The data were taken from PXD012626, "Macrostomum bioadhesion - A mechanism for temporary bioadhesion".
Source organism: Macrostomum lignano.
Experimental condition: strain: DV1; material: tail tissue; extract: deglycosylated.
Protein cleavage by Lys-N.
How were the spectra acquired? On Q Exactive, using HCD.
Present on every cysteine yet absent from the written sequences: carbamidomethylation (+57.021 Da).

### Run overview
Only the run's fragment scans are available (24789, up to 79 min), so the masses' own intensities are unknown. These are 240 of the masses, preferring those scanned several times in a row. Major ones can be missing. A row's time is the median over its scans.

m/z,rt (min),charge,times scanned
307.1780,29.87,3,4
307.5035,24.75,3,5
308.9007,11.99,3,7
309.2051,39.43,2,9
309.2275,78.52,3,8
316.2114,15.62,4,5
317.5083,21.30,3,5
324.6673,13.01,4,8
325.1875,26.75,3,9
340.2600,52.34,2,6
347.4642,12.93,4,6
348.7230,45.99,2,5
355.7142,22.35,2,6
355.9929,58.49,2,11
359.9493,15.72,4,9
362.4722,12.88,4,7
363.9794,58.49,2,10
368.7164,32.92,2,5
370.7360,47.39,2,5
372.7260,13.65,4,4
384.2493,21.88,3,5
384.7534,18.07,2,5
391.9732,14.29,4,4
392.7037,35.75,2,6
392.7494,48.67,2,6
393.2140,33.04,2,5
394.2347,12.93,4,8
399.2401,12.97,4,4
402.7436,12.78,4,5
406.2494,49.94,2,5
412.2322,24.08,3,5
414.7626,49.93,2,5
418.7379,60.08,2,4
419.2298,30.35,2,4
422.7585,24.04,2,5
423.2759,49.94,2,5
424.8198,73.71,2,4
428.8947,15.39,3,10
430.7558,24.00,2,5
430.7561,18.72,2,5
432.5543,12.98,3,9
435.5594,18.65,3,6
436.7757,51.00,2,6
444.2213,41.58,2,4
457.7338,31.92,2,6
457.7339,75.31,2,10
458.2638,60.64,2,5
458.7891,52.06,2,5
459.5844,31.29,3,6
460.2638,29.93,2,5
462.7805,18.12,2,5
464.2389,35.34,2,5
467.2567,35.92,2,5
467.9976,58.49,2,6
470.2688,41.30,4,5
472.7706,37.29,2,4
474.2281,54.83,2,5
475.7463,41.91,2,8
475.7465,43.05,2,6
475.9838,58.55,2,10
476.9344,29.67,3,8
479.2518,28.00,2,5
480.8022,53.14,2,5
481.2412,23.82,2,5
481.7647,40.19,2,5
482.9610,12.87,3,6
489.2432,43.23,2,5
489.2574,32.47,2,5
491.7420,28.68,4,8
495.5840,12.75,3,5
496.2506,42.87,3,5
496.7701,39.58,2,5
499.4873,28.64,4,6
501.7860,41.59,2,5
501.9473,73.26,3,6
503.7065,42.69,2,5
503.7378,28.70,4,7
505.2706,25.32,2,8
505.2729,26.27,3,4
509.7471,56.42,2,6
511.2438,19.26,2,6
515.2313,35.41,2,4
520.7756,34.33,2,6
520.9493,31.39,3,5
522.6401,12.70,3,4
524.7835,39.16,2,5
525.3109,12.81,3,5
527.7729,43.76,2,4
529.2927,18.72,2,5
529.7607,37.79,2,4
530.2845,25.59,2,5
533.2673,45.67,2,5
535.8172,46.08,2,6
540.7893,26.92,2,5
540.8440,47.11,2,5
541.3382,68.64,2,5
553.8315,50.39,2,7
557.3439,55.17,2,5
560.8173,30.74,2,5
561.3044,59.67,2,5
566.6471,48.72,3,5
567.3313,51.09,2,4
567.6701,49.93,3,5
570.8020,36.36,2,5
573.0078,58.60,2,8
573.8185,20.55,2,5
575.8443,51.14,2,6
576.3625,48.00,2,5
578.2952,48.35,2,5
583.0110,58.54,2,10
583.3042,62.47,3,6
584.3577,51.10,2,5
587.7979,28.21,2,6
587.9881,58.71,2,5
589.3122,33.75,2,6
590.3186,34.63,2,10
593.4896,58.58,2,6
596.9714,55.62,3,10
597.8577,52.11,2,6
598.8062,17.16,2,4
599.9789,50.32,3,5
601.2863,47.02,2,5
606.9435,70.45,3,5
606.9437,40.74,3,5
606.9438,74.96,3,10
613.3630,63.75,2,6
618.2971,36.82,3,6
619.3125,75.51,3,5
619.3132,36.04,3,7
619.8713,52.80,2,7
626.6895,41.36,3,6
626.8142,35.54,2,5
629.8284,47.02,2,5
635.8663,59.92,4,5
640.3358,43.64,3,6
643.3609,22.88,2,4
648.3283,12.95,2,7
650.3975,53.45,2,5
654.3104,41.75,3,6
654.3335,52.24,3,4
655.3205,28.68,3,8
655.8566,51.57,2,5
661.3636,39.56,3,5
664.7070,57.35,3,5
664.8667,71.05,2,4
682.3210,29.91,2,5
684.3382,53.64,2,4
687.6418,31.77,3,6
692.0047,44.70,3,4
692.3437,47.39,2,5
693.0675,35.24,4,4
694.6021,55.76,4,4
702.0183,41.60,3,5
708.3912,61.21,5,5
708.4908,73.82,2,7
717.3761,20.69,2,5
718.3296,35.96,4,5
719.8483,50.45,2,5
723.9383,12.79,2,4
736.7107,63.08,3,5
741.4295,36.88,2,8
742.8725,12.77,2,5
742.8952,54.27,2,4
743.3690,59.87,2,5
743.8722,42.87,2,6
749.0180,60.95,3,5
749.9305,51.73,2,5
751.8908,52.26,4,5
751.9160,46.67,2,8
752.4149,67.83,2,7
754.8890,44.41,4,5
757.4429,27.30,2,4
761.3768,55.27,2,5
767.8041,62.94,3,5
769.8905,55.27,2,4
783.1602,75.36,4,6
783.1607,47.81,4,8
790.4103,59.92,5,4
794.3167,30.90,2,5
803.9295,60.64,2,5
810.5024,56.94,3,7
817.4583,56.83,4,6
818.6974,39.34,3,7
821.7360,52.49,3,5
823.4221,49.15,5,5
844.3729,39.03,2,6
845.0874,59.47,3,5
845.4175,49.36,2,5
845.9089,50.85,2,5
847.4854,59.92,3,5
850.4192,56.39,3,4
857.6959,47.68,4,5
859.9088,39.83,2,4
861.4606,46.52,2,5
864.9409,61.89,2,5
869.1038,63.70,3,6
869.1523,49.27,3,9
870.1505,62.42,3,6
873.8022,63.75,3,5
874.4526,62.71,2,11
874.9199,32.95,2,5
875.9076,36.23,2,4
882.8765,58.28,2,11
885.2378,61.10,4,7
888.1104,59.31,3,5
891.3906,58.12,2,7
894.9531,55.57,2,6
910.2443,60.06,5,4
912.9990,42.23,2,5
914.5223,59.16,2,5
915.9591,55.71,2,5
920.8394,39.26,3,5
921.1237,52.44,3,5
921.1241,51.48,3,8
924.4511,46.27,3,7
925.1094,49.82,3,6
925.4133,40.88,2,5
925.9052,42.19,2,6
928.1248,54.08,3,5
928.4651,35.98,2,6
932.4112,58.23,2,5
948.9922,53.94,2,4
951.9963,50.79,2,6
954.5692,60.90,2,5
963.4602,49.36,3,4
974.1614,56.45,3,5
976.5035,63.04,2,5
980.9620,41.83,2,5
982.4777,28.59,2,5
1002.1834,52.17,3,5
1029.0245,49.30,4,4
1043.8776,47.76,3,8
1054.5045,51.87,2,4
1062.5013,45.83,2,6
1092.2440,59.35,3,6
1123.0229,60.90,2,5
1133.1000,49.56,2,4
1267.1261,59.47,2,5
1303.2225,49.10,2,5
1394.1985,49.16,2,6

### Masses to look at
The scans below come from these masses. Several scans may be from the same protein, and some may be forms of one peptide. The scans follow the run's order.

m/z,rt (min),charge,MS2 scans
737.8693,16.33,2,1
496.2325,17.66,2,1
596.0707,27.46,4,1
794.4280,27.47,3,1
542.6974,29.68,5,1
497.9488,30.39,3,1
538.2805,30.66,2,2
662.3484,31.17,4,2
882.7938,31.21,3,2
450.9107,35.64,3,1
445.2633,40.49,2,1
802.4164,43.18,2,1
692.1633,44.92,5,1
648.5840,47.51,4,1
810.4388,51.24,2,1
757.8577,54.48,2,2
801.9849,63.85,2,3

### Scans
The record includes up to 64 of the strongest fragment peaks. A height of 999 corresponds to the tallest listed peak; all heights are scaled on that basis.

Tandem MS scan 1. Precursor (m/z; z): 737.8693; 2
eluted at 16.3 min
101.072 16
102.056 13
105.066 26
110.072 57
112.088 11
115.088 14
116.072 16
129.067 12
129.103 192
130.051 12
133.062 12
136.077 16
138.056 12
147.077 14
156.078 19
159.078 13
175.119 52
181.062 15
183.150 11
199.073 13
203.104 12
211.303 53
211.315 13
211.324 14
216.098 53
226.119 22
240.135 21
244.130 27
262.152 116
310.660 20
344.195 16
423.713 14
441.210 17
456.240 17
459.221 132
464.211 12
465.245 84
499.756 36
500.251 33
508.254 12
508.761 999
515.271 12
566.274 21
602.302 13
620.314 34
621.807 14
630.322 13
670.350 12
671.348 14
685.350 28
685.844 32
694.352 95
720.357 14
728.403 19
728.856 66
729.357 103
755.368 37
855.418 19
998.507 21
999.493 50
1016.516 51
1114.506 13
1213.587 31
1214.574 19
Peptide candidates:
#1 SQKDPLADRSDRS 0.99
Source protein: Major vault protein (A0A1I8JD39)
Ions assigned:
101.07,immonium Q
112.09,immonium R-NH3
199.07,b2-NH3
216.10,b2
244.13,internal KD
262.15,y2
344.20,b3
441.21,b4-H2O
459.22,b4
464.21,y4
499.76,y9-H2O++
500.25,y9-NH3++
508.76,y9++
515.27,internal RSDR
566.27,y10++
602.30,y5-H2O
620.31,y5
621.81,y11-NH3++
630.32,y11++
685.35,b12++
685.84,y12-NH3++
694.35,y12++
728.86,parent-H2O++
729.36,parent-NH3++
855.42,b8
998.51,y9-H2O
999.49,y9-NH3
1016.52,y9
1114.51,y10-NH3
1213.59,b11

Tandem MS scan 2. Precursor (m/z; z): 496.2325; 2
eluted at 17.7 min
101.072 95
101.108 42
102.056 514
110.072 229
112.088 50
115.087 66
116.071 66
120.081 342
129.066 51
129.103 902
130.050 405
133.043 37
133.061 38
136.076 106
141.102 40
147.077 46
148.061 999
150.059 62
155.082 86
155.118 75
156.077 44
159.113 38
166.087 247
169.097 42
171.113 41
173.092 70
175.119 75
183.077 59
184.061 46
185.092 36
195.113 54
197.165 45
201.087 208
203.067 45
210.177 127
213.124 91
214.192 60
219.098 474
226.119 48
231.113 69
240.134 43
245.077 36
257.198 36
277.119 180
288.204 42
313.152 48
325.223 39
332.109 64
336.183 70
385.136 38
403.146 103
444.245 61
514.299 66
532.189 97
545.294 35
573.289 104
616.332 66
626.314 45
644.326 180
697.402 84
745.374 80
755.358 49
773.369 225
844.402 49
Peptide candidates:
#1 KISDEAEAE 0.99
Source protein: Major vault protein (A0A1I8JD39)
Ions assigned:
101.11,a1
102.06,immonium E
130.05,y1-H2O
148.06,y1
201.09,y2-H2O
214.19,a2
219.10,y2
332.11,internal SDE
403.15,internal SDEA
444.25,b4
545.29,a5
573.29,b5
616.33,a6
626.31,b6-H2O
644.33,b6
745.37,a7
755.36,b7-H2O
773.37,b7
844.40,b8

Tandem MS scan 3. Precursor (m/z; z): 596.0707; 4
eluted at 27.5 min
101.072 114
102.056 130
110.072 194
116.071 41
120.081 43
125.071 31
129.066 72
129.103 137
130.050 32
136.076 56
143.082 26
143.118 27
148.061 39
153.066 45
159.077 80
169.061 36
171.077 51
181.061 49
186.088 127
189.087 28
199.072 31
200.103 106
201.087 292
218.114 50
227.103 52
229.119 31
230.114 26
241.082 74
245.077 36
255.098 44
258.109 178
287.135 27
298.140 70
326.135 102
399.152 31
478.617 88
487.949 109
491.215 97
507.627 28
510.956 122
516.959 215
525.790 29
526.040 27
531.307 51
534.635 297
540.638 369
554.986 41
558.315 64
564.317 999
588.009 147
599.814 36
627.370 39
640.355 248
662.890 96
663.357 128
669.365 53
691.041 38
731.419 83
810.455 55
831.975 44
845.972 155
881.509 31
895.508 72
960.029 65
Peptide candidates:
#1 KSRRELLELQAHSAAVESTGQA 0.90
Source protein: Major vault protein (A0A1I8JD39)
Ions assigned:
101.07,immonium Q
102.06,immonium E
110.07,immonium H
143.08,internal AA
159.08,internal SA
171.08,internal ST-H2O
186.09,internal GQ
189.09,internal ST
200.10,y2-H2O
201.09,y2-NH3
218.11,y2
229.12,internal VE
230.11,internal SAA
258.11,y3-NH3
287.14,internal TGQ
487.95,b12+++
516.96,b13+++
540.64,b14+++
564.32,b15+++
627.37,b10++
640.36,b17+++
662.89,b11++
669.37,b18+++
731.42,b12++
810.46,b14++
845.97,b15++
895.51,b16++
960.03,b17++

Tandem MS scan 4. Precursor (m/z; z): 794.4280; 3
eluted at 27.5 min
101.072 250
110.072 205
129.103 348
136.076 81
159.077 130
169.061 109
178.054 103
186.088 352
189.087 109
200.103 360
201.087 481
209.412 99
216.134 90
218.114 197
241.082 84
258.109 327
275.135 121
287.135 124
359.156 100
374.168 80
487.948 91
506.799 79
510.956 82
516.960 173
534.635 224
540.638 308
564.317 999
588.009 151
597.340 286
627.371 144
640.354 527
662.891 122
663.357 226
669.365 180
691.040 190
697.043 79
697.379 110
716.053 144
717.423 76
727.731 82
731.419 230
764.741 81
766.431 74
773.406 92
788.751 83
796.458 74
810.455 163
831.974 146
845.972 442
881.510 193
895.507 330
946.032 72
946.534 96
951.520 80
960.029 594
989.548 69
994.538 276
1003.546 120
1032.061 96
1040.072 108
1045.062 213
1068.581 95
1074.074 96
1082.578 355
Same neutral mass as scan 3, in a different charge state and at about the same time. Recurring here: scan 3's b10++, b11++, b12++, b14++, b15++, b16++, b17++ and y2.
Peptide candidates:
#1 KSRRELLELQAHSAAVESTGQA 0.99
Source protein: Major vault protein (A0A1I8JD39)
Ions assigned:
101.07,immonium Q
110.07,immonium H
159.08,internal SA
186.09,internal GQ
189.09,internal ST
200.10,y2-H2O
201.09,y2-NH3
216.13,b2
218.11,y2
258.11,y3-NH3
275.14,y3
287.14,internal TGQ
359.16,y4-NH3
374.17,internal STGQ
506.80,b8++
627.37,b10++
640.35,b5-NH3
662.89,b11++
731.42,b12++
788.75,parent-NH3+++
810.46,b14++
845.97,b15++
895.51,b16++
951.52,b17-NH3++
960.03,b17++
994.54,b18-H2O++
1003.55,b18++
1045.06,b19-H2O++
1074.07,b20-NH3++
1082.58,b20++

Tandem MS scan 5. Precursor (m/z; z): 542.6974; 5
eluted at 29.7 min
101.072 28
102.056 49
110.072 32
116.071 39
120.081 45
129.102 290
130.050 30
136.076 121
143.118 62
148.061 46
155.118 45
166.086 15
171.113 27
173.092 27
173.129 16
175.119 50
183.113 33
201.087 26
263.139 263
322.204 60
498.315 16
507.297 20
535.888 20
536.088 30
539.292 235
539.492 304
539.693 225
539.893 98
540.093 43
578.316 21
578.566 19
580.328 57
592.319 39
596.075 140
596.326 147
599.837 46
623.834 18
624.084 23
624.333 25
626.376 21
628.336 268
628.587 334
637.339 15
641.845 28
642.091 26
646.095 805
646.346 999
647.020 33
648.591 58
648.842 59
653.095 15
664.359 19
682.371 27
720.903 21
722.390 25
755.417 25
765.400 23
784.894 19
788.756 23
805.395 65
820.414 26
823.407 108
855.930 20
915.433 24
Peptide candidates:
#1 KAEAQSRAEAARIEGQAAVEQARLR 0.90
Source protein: Major vault protein (A0A1I8JD39)
Ions assigned:
101.07,immonium Q
102.06,immonium E
175.12,y1
183.11,b2-NH3
322.20,y5++
498.32,y4-NH3
507.30,y9++
539.29,parent-NH3^5
539.49,parent-NH3^5 13C
539.69,parent-NH3^5 13C2
539.89,parent-NH3^5 13C3
580.33,y16+++
599.84,y11++
626.38,y5-NH3
647.02,y18+++
664.36,y12++
720.90,y13++
755.42,y6-NH3

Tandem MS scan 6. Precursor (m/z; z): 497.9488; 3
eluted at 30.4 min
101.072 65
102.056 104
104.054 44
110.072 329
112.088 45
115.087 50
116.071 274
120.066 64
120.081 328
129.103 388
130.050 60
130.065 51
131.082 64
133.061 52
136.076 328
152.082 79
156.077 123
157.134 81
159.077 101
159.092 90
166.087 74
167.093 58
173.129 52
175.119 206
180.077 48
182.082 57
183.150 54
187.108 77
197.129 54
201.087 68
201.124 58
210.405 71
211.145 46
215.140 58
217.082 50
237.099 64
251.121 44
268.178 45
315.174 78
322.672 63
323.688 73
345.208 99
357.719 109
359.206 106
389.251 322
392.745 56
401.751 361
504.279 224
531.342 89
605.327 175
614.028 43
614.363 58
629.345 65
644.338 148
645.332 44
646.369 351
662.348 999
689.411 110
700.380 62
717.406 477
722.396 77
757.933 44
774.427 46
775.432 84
Peptide candidates:
#1 KRFVDAIGTDTLR 0.99
Source protein: Major vault protein (A0A1I8JD39)
Ions assigned:
112.09,immonium R-NH3
120.08,immonium F
131.08,internal GT-CO
159.08,internal GT
175.12,y1
197.13,internal TL-H2O
215.14,internal TL
217.08,internal TD
268.18,b2-NH3
315.17,b5-NH3++
322.67,y6-H2O++
323.69,b5++
359.21,b6++
389.25,y3
504.28,y4
531.34,b4
605.33,y5
629.35,b5-NH3
644.34,y6-H2O
646.37,b5
662.35,y6
689.41,a6
700.38,b6-NH3
717.41,b6
775.43,y7

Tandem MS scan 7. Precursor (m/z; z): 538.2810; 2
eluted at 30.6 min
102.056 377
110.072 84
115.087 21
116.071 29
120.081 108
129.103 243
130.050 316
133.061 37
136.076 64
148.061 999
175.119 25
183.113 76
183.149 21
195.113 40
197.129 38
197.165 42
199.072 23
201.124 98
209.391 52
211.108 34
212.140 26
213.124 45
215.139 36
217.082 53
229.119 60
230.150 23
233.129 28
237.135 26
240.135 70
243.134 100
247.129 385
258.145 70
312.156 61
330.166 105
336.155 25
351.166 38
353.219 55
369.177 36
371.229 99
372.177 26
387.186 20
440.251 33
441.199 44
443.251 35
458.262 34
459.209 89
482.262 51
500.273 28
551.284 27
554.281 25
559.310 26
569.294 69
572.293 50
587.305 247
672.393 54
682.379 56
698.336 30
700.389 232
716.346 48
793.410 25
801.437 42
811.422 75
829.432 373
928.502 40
Peptide candidates:
#1 KELSEIEVE 0.99
Source protein: Major vault protein (A0A1I8JD39)
Ions assigned:
102.06,immonium E
130.05,y1-H2O
148.06,y1
183.11,internal LS-H2O
199.07,internal SE-H2O
201.12,internal LS
215.14,internal EL-CO
217.08,internal SE
229.12,y2-H2O
230.15,a2
240.14,b2-H2O
243.13,internal EL
247.13,y2
258.15,b2
312.16,internal ELS-H2O
330.17,internal ELS
353.22,b3-H2O
371.23,b3
372.18,internal EIE
440.25,b4-H2O
443.25,internal LSEI
458.26,b4
459.21,internal ELSE
559.31,a5
569.29,b5-H2O
587.31,b5
672.39,a6
682.38,b6-H2O
700.39,b6
801.44,a7
811.42,b7-H2O
829.43,b7
928.50,b8

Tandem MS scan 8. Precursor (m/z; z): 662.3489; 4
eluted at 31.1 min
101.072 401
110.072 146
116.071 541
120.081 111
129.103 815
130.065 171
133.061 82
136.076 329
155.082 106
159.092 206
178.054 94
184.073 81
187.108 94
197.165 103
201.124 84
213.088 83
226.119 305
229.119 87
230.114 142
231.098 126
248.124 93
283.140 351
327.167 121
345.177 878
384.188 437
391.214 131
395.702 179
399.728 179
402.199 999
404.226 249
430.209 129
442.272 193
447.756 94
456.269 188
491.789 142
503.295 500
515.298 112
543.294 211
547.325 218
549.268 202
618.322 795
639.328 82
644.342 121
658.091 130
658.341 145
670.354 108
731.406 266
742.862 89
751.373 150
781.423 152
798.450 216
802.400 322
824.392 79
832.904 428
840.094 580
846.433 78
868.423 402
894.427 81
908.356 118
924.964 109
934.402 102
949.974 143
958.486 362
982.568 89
Peptide candidates:
#1 KLAREAELAYQREQNDLDVTRQ 0.99
Source protein: Major vault protein (A0A1I8JD39)
Ions assigned:
101.07,immonium Q
136.08,immonium Y
201.12,internal VT
229.12,internal DL
391.21,b7-NH3++
399.73,b7++
404.23,y3
447.76,b8-NH3++
456.27,b8++
491.79,b9++
503.30,y4
618.32,y5
639.33,b16+++
658.09,parent-NH3++++
658.34,parent-NH3++++ 13C
731.41,y6
742.86,y12-NH3++
751.37,y12++
781.42,b7-NH3
798.45,b7
802.40,y20+++
824.39,y13-NH3++
832.90,y13++
840.09,y21+++
846.43,y7
868.42,y14++
924.96,y15++
949.97,b16-NH3++
958.49,b16++
982.57,b9

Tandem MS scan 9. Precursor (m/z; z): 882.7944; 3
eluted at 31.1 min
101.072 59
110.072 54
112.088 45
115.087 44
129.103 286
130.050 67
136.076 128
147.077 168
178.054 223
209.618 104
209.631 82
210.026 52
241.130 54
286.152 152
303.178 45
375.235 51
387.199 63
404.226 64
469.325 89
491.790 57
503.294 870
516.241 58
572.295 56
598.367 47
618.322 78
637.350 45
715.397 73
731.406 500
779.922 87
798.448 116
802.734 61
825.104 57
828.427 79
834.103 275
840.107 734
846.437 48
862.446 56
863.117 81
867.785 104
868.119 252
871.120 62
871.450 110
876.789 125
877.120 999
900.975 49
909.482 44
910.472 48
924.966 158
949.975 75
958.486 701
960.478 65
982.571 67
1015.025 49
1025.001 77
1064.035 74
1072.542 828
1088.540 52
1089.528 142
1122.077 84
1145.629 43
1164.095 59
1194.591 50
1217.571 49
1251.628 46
The same neutral mass as scan 8, in a different charge state and at about the same time. Recurring here: that scan's b9++, b16++, y3, y4, y5, y6, y7 and y15++.
Peptide candidates:
#1 KLAREAELAYQREQNDLDVTRQ 0.99
Source protein: Major vault protein (A0A1I8JD39)
Ions assigned:
101.07,immonium Q
112.09,immonium R-NH3
130.05,y1-NH3
136.08,immonium Y
147.08,y1
286.15,y2-NH3
303.18,y2
387.20,y3-NH3
404.23,y3
469.33,b4
491.79,b9++
503.29,y4
598.37,b5
618.32,y5
637.35,b11++
715.40,b12++
731.41,y6
779.92,b13++
798.45,b7
828.43,y7-H2O
846.44,y7
876.79,parent-H2O+++
877.12,parent-NH3+++
900.98,b15++
924.97,y15++
949.98,b16-NH3++
958.49,b16++
960.48,y8
982.57,b9
1015.03,b17++
1025.00,y17++
1064.04,b18-NH3++
1072.54,b18++
1088.54,y9
1089.53,y18++
1122.08,b19++
1145.63,b10
1164.10,b20-NH3++
1194.59,y20-NH3++
1217.57,y10

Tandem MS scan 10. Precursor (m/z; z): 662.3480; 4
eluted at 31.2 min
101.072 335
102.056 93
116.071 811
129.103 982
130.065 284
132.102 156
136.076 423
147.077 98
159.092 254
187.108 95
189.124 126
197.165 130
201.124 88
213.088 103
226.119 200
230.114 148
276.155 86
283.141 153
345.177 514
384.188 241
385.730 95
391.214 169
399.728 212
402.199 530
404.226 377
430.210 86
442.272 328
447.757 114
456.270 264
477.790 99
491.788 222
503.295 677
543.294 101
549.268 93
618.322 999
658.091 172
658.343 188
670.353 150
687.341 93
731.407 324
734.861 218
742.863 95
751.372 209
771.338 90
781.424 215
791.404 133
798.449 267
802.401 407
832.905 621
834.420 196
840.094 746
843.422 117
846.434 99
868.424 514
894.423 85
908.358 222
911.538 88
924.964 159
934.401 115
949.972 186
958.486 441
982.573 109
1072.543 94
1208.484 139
Same neutral mass as scan 9, in a different charge state and at about the same time. The peaks in common include scan 9's b18++, y1, y3, y4, y5, y6, y7 and y15++.
Peptide candidates:
#1 KLAREAELAYQREQNDLDVTRQ 0.99
Source protein: Major vault protein (A0A1I8JD39)
Ions assigned:
101.07,immonium Q
102.06,immonium E
136.08,immonium Y
147.08,y1
201.12,internal VT
391.21,b7-NH3++
399.73,b7++
404.23,y3
447.76,b8-NH3++
456.27,b8++
491.79,b9++
503.30,y4
618.32,y5
658.09,parent-NH3++++
658.34,parent-NH3++++ 13C
687.34,y11++
731.41,y6
742.86,y12-NH3++
751.37,y12++
781.42,b7-NH3
798.45,b7
802.40,y20+++
832.91,y13++
840.09,y21+++
846.43,y7
868.42,y14++
911.54,b8
924.96,y15++
949.97,b16-NH3++
958.49,b16++
982.57,b9
1072.54,b18++

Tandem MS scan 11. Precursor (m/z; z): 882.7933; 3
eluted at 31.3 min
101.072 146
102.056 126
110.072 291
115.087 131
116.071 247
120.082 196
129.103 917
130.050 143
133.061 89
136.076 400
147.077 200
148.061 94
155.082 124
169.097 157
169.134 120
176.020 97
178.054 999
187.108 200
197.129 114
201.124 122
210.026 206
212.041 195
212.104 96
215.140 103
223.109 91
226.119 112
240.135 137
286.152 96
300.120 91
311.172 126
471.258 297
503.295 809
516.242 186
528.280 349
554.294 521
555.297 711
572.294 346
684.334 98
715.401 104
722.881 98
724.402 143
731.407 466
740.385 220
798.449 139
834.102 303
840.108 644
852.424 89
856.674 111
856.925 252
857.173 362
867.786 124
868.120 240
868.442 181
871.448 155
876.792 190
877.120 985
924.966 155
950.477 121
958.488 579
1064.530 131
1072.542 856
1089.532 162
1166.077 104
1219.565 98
Same precursor as scan 9 and at about the same time. The peaks in common include that scan's b12++, b16++, b18++, y1, y4, y6, y15++ and y18++.
Peptide candidates:
#1 KLAREAELAYQREQNDLDVTRQ 0.90
Source protein: Major vault protein (A0A1I8JD39)
Ions assigned:
101.07,immonium Q
102.06,immonium E
130.05,y1-NH3
136.08,immonium Y
147.08,y1
286.15,y2-NH3
503.30,y4
715.40,b12++
731.41,y6
798.45,b7
876.79,parent-H2O+++
877.12,parent-NH3+++
924.97,y15++
958.49,b16++
1072.54,b18++
1089.53,y18++

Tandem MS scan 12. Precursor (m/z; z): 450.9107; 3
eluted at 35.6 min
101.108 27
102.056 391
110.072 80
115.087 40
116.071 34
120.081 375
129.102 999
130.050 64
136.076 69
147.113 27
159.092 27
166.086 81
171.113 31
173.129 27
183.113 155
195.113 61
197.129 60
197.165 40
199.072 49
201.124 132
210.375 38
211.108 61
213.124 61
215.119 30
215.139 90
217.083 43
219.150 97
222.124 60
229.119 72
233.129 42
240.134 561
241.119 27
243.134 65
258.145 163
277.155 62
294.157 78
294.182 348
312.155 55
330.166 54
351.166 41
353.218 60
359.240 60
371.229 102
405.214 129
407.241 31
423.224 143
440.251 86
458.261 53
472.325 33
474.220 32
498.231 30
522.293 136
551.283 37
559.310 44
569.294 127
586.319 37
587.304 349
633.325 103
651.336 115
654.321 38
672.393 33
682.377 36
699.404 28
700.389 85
Compared with scan 7, this peptide measures about 275.16 Da heavier. The peaks in common include that scan's b2, b3, b4, b5 and b6. Shifted by that mass: scan 7's y1 to 423.22 (y3 here), y2 to 522.29 (y4 here).
Peptide candidates:
#1 KELSEIEVEKF 0.99
Source protein: Major vault protein (A0A1I8JD39)
Ions assigned:
101.11,a1
102.06,immonium E
120.08,immonium F
166.09,y1
173.13,internal LS-CO
183.11,internal LS-H2O
199.07,internal SE-H2O
201.12,internal LS
211.11,internal EV-H2O
215.14,internal EL-CO
217.08,internal SE
229.12,internal EV
240.13,b2-H2O
241.12,b2-NH3
243.13,internal EL
258.15,b2
277.16,y2-NH3
294.16,b5++
294.18,y2
312.16,internal ELS-H2O
330.17,internal ELS
353.22,b3-H2O
371.23,b3
405.21,y3-H2O
423.22,y3
440.25,b4-H2O
458.26,b4
522.29,y4
559.31,a5
569.29,b5-H2O
587.30,b5
633.33,y5-H2O
651.34,y5
672.39,a6
682.38,b6-H2O
700.39,b6

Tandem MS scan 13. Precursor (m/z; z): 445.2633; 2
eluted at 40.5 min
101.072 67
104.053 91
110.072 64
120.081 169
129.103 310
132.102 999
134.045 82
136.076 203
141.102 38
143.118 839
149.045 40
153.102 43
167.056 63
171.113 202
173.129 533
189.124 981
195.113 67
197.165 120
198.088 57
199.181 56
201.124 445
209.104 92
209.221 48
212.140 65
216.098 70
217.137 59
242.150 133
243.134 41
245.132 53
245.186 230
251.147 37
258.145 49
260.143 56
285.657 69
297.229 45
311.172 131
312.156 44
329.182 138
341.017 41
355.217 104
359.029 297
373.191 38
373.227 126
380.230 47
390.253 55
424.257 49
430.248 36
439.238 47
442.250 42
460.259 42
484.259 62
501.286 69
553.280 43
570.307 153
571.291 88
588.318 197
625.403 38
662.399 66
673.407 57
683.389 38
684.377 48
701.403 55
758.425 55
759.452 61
Peptide candidates:
#1 KMLQSLGL 0.99
Source protein: Major vault protein (A0A1I8JD39)
Ions assigned:
101.07,immonium Q
104.05,immonium M
132.10,y1
171.11,y2-H2O
189.12,y2
251.15,b4++
258.15,internal SLG
260.14,b2
285.66,b5-H2O++
311.17,internal LQS-H2O
329.18,internal LQS
355.22,b3-H2O
373.19,internal MLQ
373.23,b3
484.26,b4-NH3
501.29,b4
570.31,b5-H2O
571.29,b5-NH3
588.32,b5
673.41,a6
683.39,b6-H2O
684.38,b6-NH3
701.40,b6
758.43,b7

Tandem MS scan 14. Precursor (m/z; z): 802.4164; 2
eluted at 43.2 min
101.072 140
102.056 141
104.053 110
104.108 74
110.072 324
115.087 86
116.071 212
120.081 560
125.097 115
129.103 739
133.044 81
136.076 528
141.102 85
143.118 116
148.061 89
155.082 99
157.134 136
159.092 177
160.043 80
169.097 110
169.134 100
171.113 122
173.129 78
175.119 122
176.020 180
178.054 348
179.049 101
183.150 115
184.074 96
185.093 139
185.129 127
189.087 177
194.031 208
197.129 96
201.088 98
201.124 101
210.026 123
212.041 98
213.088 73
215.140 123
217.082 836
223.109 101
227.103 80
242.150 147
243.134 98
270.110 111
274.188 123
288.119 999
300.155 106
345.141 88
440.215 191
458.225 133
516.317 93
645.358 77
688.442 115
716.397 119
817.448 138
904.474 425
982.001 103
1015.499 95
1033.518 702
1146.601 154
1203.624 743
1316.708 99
Peptide candidates:
#1 SEALGIESTAELERV 0.99
Source protein: Major vault protein (A0A1I8JD39)
Ions assigned:
102.06,immonium E
143.12,internal LG-CO
157.13,internal AL-CO
171.11,internal LG
185.13,internal AL
189.09,a2
201.09,internal EA
215.14,internal IE-CO
217.08,b2
242.15,internal ALG
243.13,internal IE
270.11,b3-H2O
274.19,y2
288.12,b3
300.16,internal GIE
440.22,b5-H2O
458.23,b5
516.32,y4
645.36,y5
716.40,y6
817.45,y7
904.47,y8
1015.50,y9-H2O
1033.52,y9
1146.60,y10
1203.62,y11
1316.71,y12

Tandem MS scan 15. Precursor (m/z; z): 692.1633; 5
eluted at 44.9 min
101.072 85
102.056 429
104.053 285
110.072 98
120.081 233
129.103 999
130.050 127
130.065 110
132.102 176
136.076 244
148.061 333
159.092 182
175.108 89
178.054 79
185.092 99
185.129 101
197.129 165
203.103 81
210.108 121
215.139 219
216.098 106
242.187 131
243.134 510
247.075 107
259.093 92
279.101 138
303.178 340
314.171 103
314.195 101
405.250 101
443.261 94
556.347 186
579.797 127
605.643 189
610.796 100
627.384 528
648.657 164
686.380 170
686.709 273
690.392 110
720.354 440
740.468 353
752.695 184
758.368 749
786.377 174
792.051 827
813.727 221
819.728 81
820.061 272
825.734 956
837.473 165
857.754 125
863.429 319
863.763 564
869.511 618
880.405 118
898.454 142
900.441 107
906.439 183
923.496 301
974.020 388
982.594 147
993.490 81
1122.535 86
Peptide candidates:
#1 KSVQLAIEITTNSQEATARQEAERLEQEARG 0.90
Source protein: Major vault protein (A0A1I8JD39)
Ions assigned:
101.07,immonium Q
102.06,immonium E
175.11,internal TT-CO
185.09,internal TT-H2O
185.13,internal LA
197.13,internal IT-H2O
203.10,internal TT
215.14,internal IT
216.10,internal TN
243.13,internal IE
303.18,y3
314.17,internal AIE
314.20,b6++
443.26,b4
556.35,b5
579.80,y10++
605.64,y16+++
627.38,b6
648.66,y17+++
720.35,y19+++
740.47,b7
758.37,y20+++
792.05,y21+++
825.73,y22+++
863.43,y23+++
863.76,y23+++ 13C
869.51,b8
906.44,y24+++
923.50,b25+++
982.59,b9

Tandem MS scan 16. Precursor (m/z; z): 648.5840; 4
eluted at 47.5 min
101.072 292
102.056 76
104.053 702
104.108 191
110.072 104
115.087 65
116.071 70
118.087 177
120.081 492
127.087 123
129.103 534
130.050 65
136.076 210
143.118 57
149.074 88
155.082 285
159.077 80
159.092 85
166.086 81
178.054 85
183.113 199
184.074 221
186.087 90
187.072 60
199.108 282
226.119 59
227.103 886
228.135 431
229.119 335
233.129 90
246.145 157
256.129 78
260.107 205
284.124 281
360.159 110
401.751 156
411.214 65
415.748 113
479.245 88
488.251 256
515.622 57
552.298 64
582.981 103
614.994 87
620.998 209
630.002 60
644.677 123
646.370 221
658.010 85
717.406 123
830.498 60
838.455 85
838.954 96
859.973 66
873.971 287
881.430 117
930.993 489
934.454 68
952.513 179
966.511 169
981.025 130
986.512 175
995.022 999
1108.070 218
Peptide candidates:
#1 KRFVDAIGTDTLRAMANAGPEMQV 0.99
Source protein: Major vault protein (A0A1I8JD39)
Ions assigned:
101.07,immonium Q
102.06,immonium E
104.05,immonium M
118.09,y1
120.08,immonium F
127.09,internal GP-CO
155.08,internal GP
159.08,internal GT
186.09,internal AN
187.07,internal DA
199.11,internal PE-CO
226.12,internal AGP
227.10,internal PE
228.14,y2-H2O
229.12,y2-NH3
246.15,y2
260.11,internal MQ
284.12,internal GPE
360.16,y3-NH3
415.75,b7++
515.62,b14+++
552.30,b10++
582.98,b16+++
621.00,b17+++
644.68,b18+++
646.37,b5
717.41,b6
838.46,b15++
838.95,b15++ 13C
873.97,b16++
930.99,b17++
966.51,b18++
986.51,b19-NH3++
995.02,b19++
1108.07,b21++

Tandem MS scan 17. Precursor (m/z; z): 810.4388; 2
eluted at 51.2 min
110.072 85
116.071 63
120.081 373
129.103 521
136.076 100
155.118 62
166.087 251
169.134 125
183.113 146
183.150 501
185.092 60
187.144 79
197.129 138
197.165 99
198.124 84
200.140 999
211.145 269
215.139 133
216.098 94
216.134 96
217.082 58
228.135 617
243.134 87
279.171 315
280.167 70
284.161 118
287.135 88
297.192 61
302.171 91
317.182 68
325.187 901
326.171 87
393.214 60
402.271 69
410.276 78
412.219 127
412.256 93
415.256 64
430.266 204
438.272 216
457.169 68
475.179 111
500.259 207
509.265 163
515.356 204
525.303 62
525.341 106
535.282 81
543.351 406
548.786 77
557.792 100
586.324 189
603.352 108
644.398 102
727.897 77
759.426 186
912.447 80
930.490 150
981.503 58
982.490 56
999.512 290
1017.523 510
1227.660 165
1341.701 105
Peptide candidates:
#1 KSTLITDGNSPINLF 0.99
Source protein: Major vault protein (A0A1I8JD39)
Ions assigned:
120.08,immonium F
166.09,y1
198.12,b2-H2O
216.13,b2
279.17,y2
284.16,internal STL-H2O
302.17,internal STL
317.18,b3
325.19,internal PIN
393.21,y3
402.27,a4
412.22,internal NSPI
412.26,b4-H2O
415.26,internal STLI
430.27,b4
438.27,internal PINL
500.26,b10-H2O++
509.27,b10++
515.36,a5
525.34,b5-H2O
543.35,b5
548.79,b11-H2O++
557.79,b11++
586.32,y5-NH3
603.35,y5
644.40,b6
727.90,b14++
759.43,b7
930.49,b9
999.51,b10-H2O
1017.52,b10
1227.66,b12
1341.70,b13

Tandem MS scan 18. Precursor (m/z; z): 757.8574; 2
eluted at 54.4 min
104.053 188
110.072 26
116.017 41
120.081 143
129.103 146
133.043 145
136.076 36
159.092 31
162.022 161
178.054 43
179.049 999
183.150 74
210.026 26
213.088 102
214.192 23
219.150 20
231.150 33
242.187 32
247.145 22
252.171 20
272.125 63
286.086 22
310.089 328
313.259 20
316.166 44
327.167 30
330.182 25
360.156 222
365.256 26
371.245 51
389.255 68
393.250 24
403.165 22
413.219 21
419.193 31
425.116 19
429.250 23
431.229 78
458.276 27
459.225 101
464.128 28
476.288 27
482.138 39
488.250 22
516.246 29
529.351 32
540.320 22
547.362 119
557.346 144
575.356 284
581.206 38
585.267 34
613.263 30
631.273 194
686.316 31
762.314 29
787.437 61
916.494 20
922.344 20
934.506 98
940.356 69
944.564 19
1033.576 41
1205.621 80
Peptide candidates:
#1 KLFSVPDFVGDMC 0.99
Source protein: Major vault protein (A0A1I8JD39)
Ions assigned:
104.05,immonium M
120.08,immonium F
133.04,immonium C(cam)
179.05,y1
213.09,internal PD
214.19,a2
219.15,internal FV-CO
242.19,b2
247.15,internal FV
272.13,internal VGD
310.09,y2
360.16,internal PDF
371.25,b3-H2O
389.26,b3
403.17,internal VGDM
419.19,internal DFVG
425.12,y3
431.23,internal FSVP
458.28,b4-H2O
459.23,internal VPDF
464.13,y4-H2O
476.29,b4
482.14,y4
516.25,internal PDFVG
547.36,a5
557.35,b5-H2O
575.36,b5
581.21,y5
631.27,internal PDFVGD
787.44,b7
916.49,b8-H2O
922.34,y8-H2O
934.51,b8
940.36,y8
1033.58,b9
1205.62,b11

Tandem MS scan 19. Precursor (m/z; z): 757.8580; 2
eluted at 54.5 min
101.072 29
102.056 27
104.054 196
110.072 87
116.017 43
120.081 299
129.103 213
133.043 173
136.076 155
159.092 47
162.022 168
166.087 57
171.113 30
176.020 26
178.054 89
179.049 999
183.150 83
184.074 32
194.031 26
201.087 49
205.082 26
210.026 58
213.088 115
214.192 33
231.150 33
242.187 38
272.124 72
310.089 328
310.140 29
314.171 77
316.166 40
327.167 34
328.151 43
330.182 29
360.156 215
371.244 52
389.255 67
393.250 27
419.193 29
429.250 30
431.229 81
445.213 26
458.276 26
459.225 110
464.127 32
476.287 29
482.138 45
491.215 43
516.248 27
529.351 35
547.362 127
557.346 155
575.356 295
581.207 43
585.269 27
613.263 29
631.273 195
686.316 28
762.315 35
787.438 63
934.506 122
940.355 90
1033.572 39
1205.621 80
Same precursor as scan 18 and at about the same time. The peaks in common include scan 18's b8, b9, b11, y1, y2, y4, y5 and y8.
Peptide candidates:
#1 KLFSVPDFVGDMC 0.99
Source protein: Major vault protein (A0A1I8JD39)
Ions assigned:
104.05,immonium M
120.08,immonium F
133.04,immonium C(cam)
179.05,y1
213.09,internal PD
214.19,a2
242.19,b2
272.12,internal VGD
310.09,y2
360.16,internal PDF
371.24,b3-H2O
389.26,b3
419.19,internal DFVG
431.23,internal FSVP
458.28,b4-H2O
459.23,internal VPDF
464.13,y4-H2O
476.29,b4
482.14,y4
516.25,internal PDFVG
547.36,a5
557.35,b5-H2O
575.36,b5
581.21,y5
631.27,internal PDFVGD
787.44,b7
934.51,b8
940.36,y8
1033.57,b9
1205.62,b11

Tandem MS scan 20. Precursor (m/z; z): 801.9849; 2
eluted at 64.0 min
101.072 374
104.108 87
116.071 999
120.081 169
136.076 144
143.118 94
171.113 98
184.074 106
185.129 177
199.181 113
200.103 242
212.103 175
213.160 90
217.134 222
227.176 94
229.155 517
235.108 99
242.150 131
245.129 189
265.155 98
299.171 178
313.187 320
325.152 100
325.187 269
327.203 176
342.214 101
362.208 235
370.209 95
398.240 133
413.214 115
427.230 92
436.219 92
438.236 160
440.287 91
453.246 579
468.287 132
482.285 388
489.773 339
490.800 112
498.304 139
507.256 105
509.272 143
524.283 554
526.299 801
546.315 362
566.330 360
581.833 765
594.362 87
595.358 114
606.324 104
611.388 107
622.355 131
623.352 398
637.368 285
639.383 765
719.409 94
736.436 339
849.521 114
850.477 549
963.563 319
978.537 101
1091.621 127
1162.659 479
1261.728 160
Peptide candidates: no peptide assigned

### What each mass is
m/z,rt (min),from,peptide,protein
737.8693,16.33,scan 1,SQKDPLADRSDRS,Major vault protein (A0A1I8JD39)
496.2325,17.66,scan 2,KISDEAEAE,Major vault protein (A0A1I8JD39)
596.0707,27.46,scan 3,KSRRELLELQAHSAAVESTGQA,Major vault protein (A0A1I8JD39)
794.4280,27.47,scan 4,KSRRELLELQAHSAAVESTGQA,Major vault protein (A0A1I8JD39)
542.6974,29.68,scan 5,KAEAQSRAEAARIEGQAAVEQARLR,Major vault protein (A0A1I8JD39)
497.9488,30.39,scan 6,KRFVDAIGTDTLR,Major vault protein (A0A1I8JD39)
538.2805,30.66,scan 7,KELSEIEVE,Major vault protein (A0A1I8JD39)
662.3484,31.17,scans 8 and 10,KLAREAELAYQREQNDLDVTRQ,Major vault protein (A0A1I8JD39)
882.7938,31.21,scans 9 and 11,KLAREAELAYQREQNDLDVTRQ,Major vault protein (A0A1I8JD39)
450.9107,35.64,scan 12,KELSEIEVEKF,Major vault protein (A0A1I8JD39)
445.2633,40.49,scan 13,KMLQSLGL,Major vault protein (A0A1I8JD39)
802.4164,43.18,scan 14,SEALGIESTAELERV,Major vault protein (A0A1I8JD39)
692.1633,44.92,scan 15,KSVQLAIEITTNSQEATARQEAERLEQEARG,Major vault protein (A0A1I8JD39)
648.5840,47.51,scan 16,KRFVDAIGTDTLRAMANAGPEMQV,Major vault protein (A0A1I8JD39)
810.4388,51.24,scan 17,KSTLITDGNSPINLF,Major vault protein (A0A1I8JD39)
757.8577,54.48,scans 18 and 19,KLFSVPDFVGDMC,Major vault protein (A0A1I8JD39)
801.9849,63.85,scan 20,unknown,-

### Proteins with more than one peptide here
- Scans 1, 2, 3, 4, 5, 6, 7, 8, 9, 10, 11, 12, 13, 14, 15, 16, 17, 18 and 19: 14 peptides of Major vault protein (A0A1I8JD39). These scans cover residues 433-445, 563-575, 649-679 and 685-835 of its 861 residues.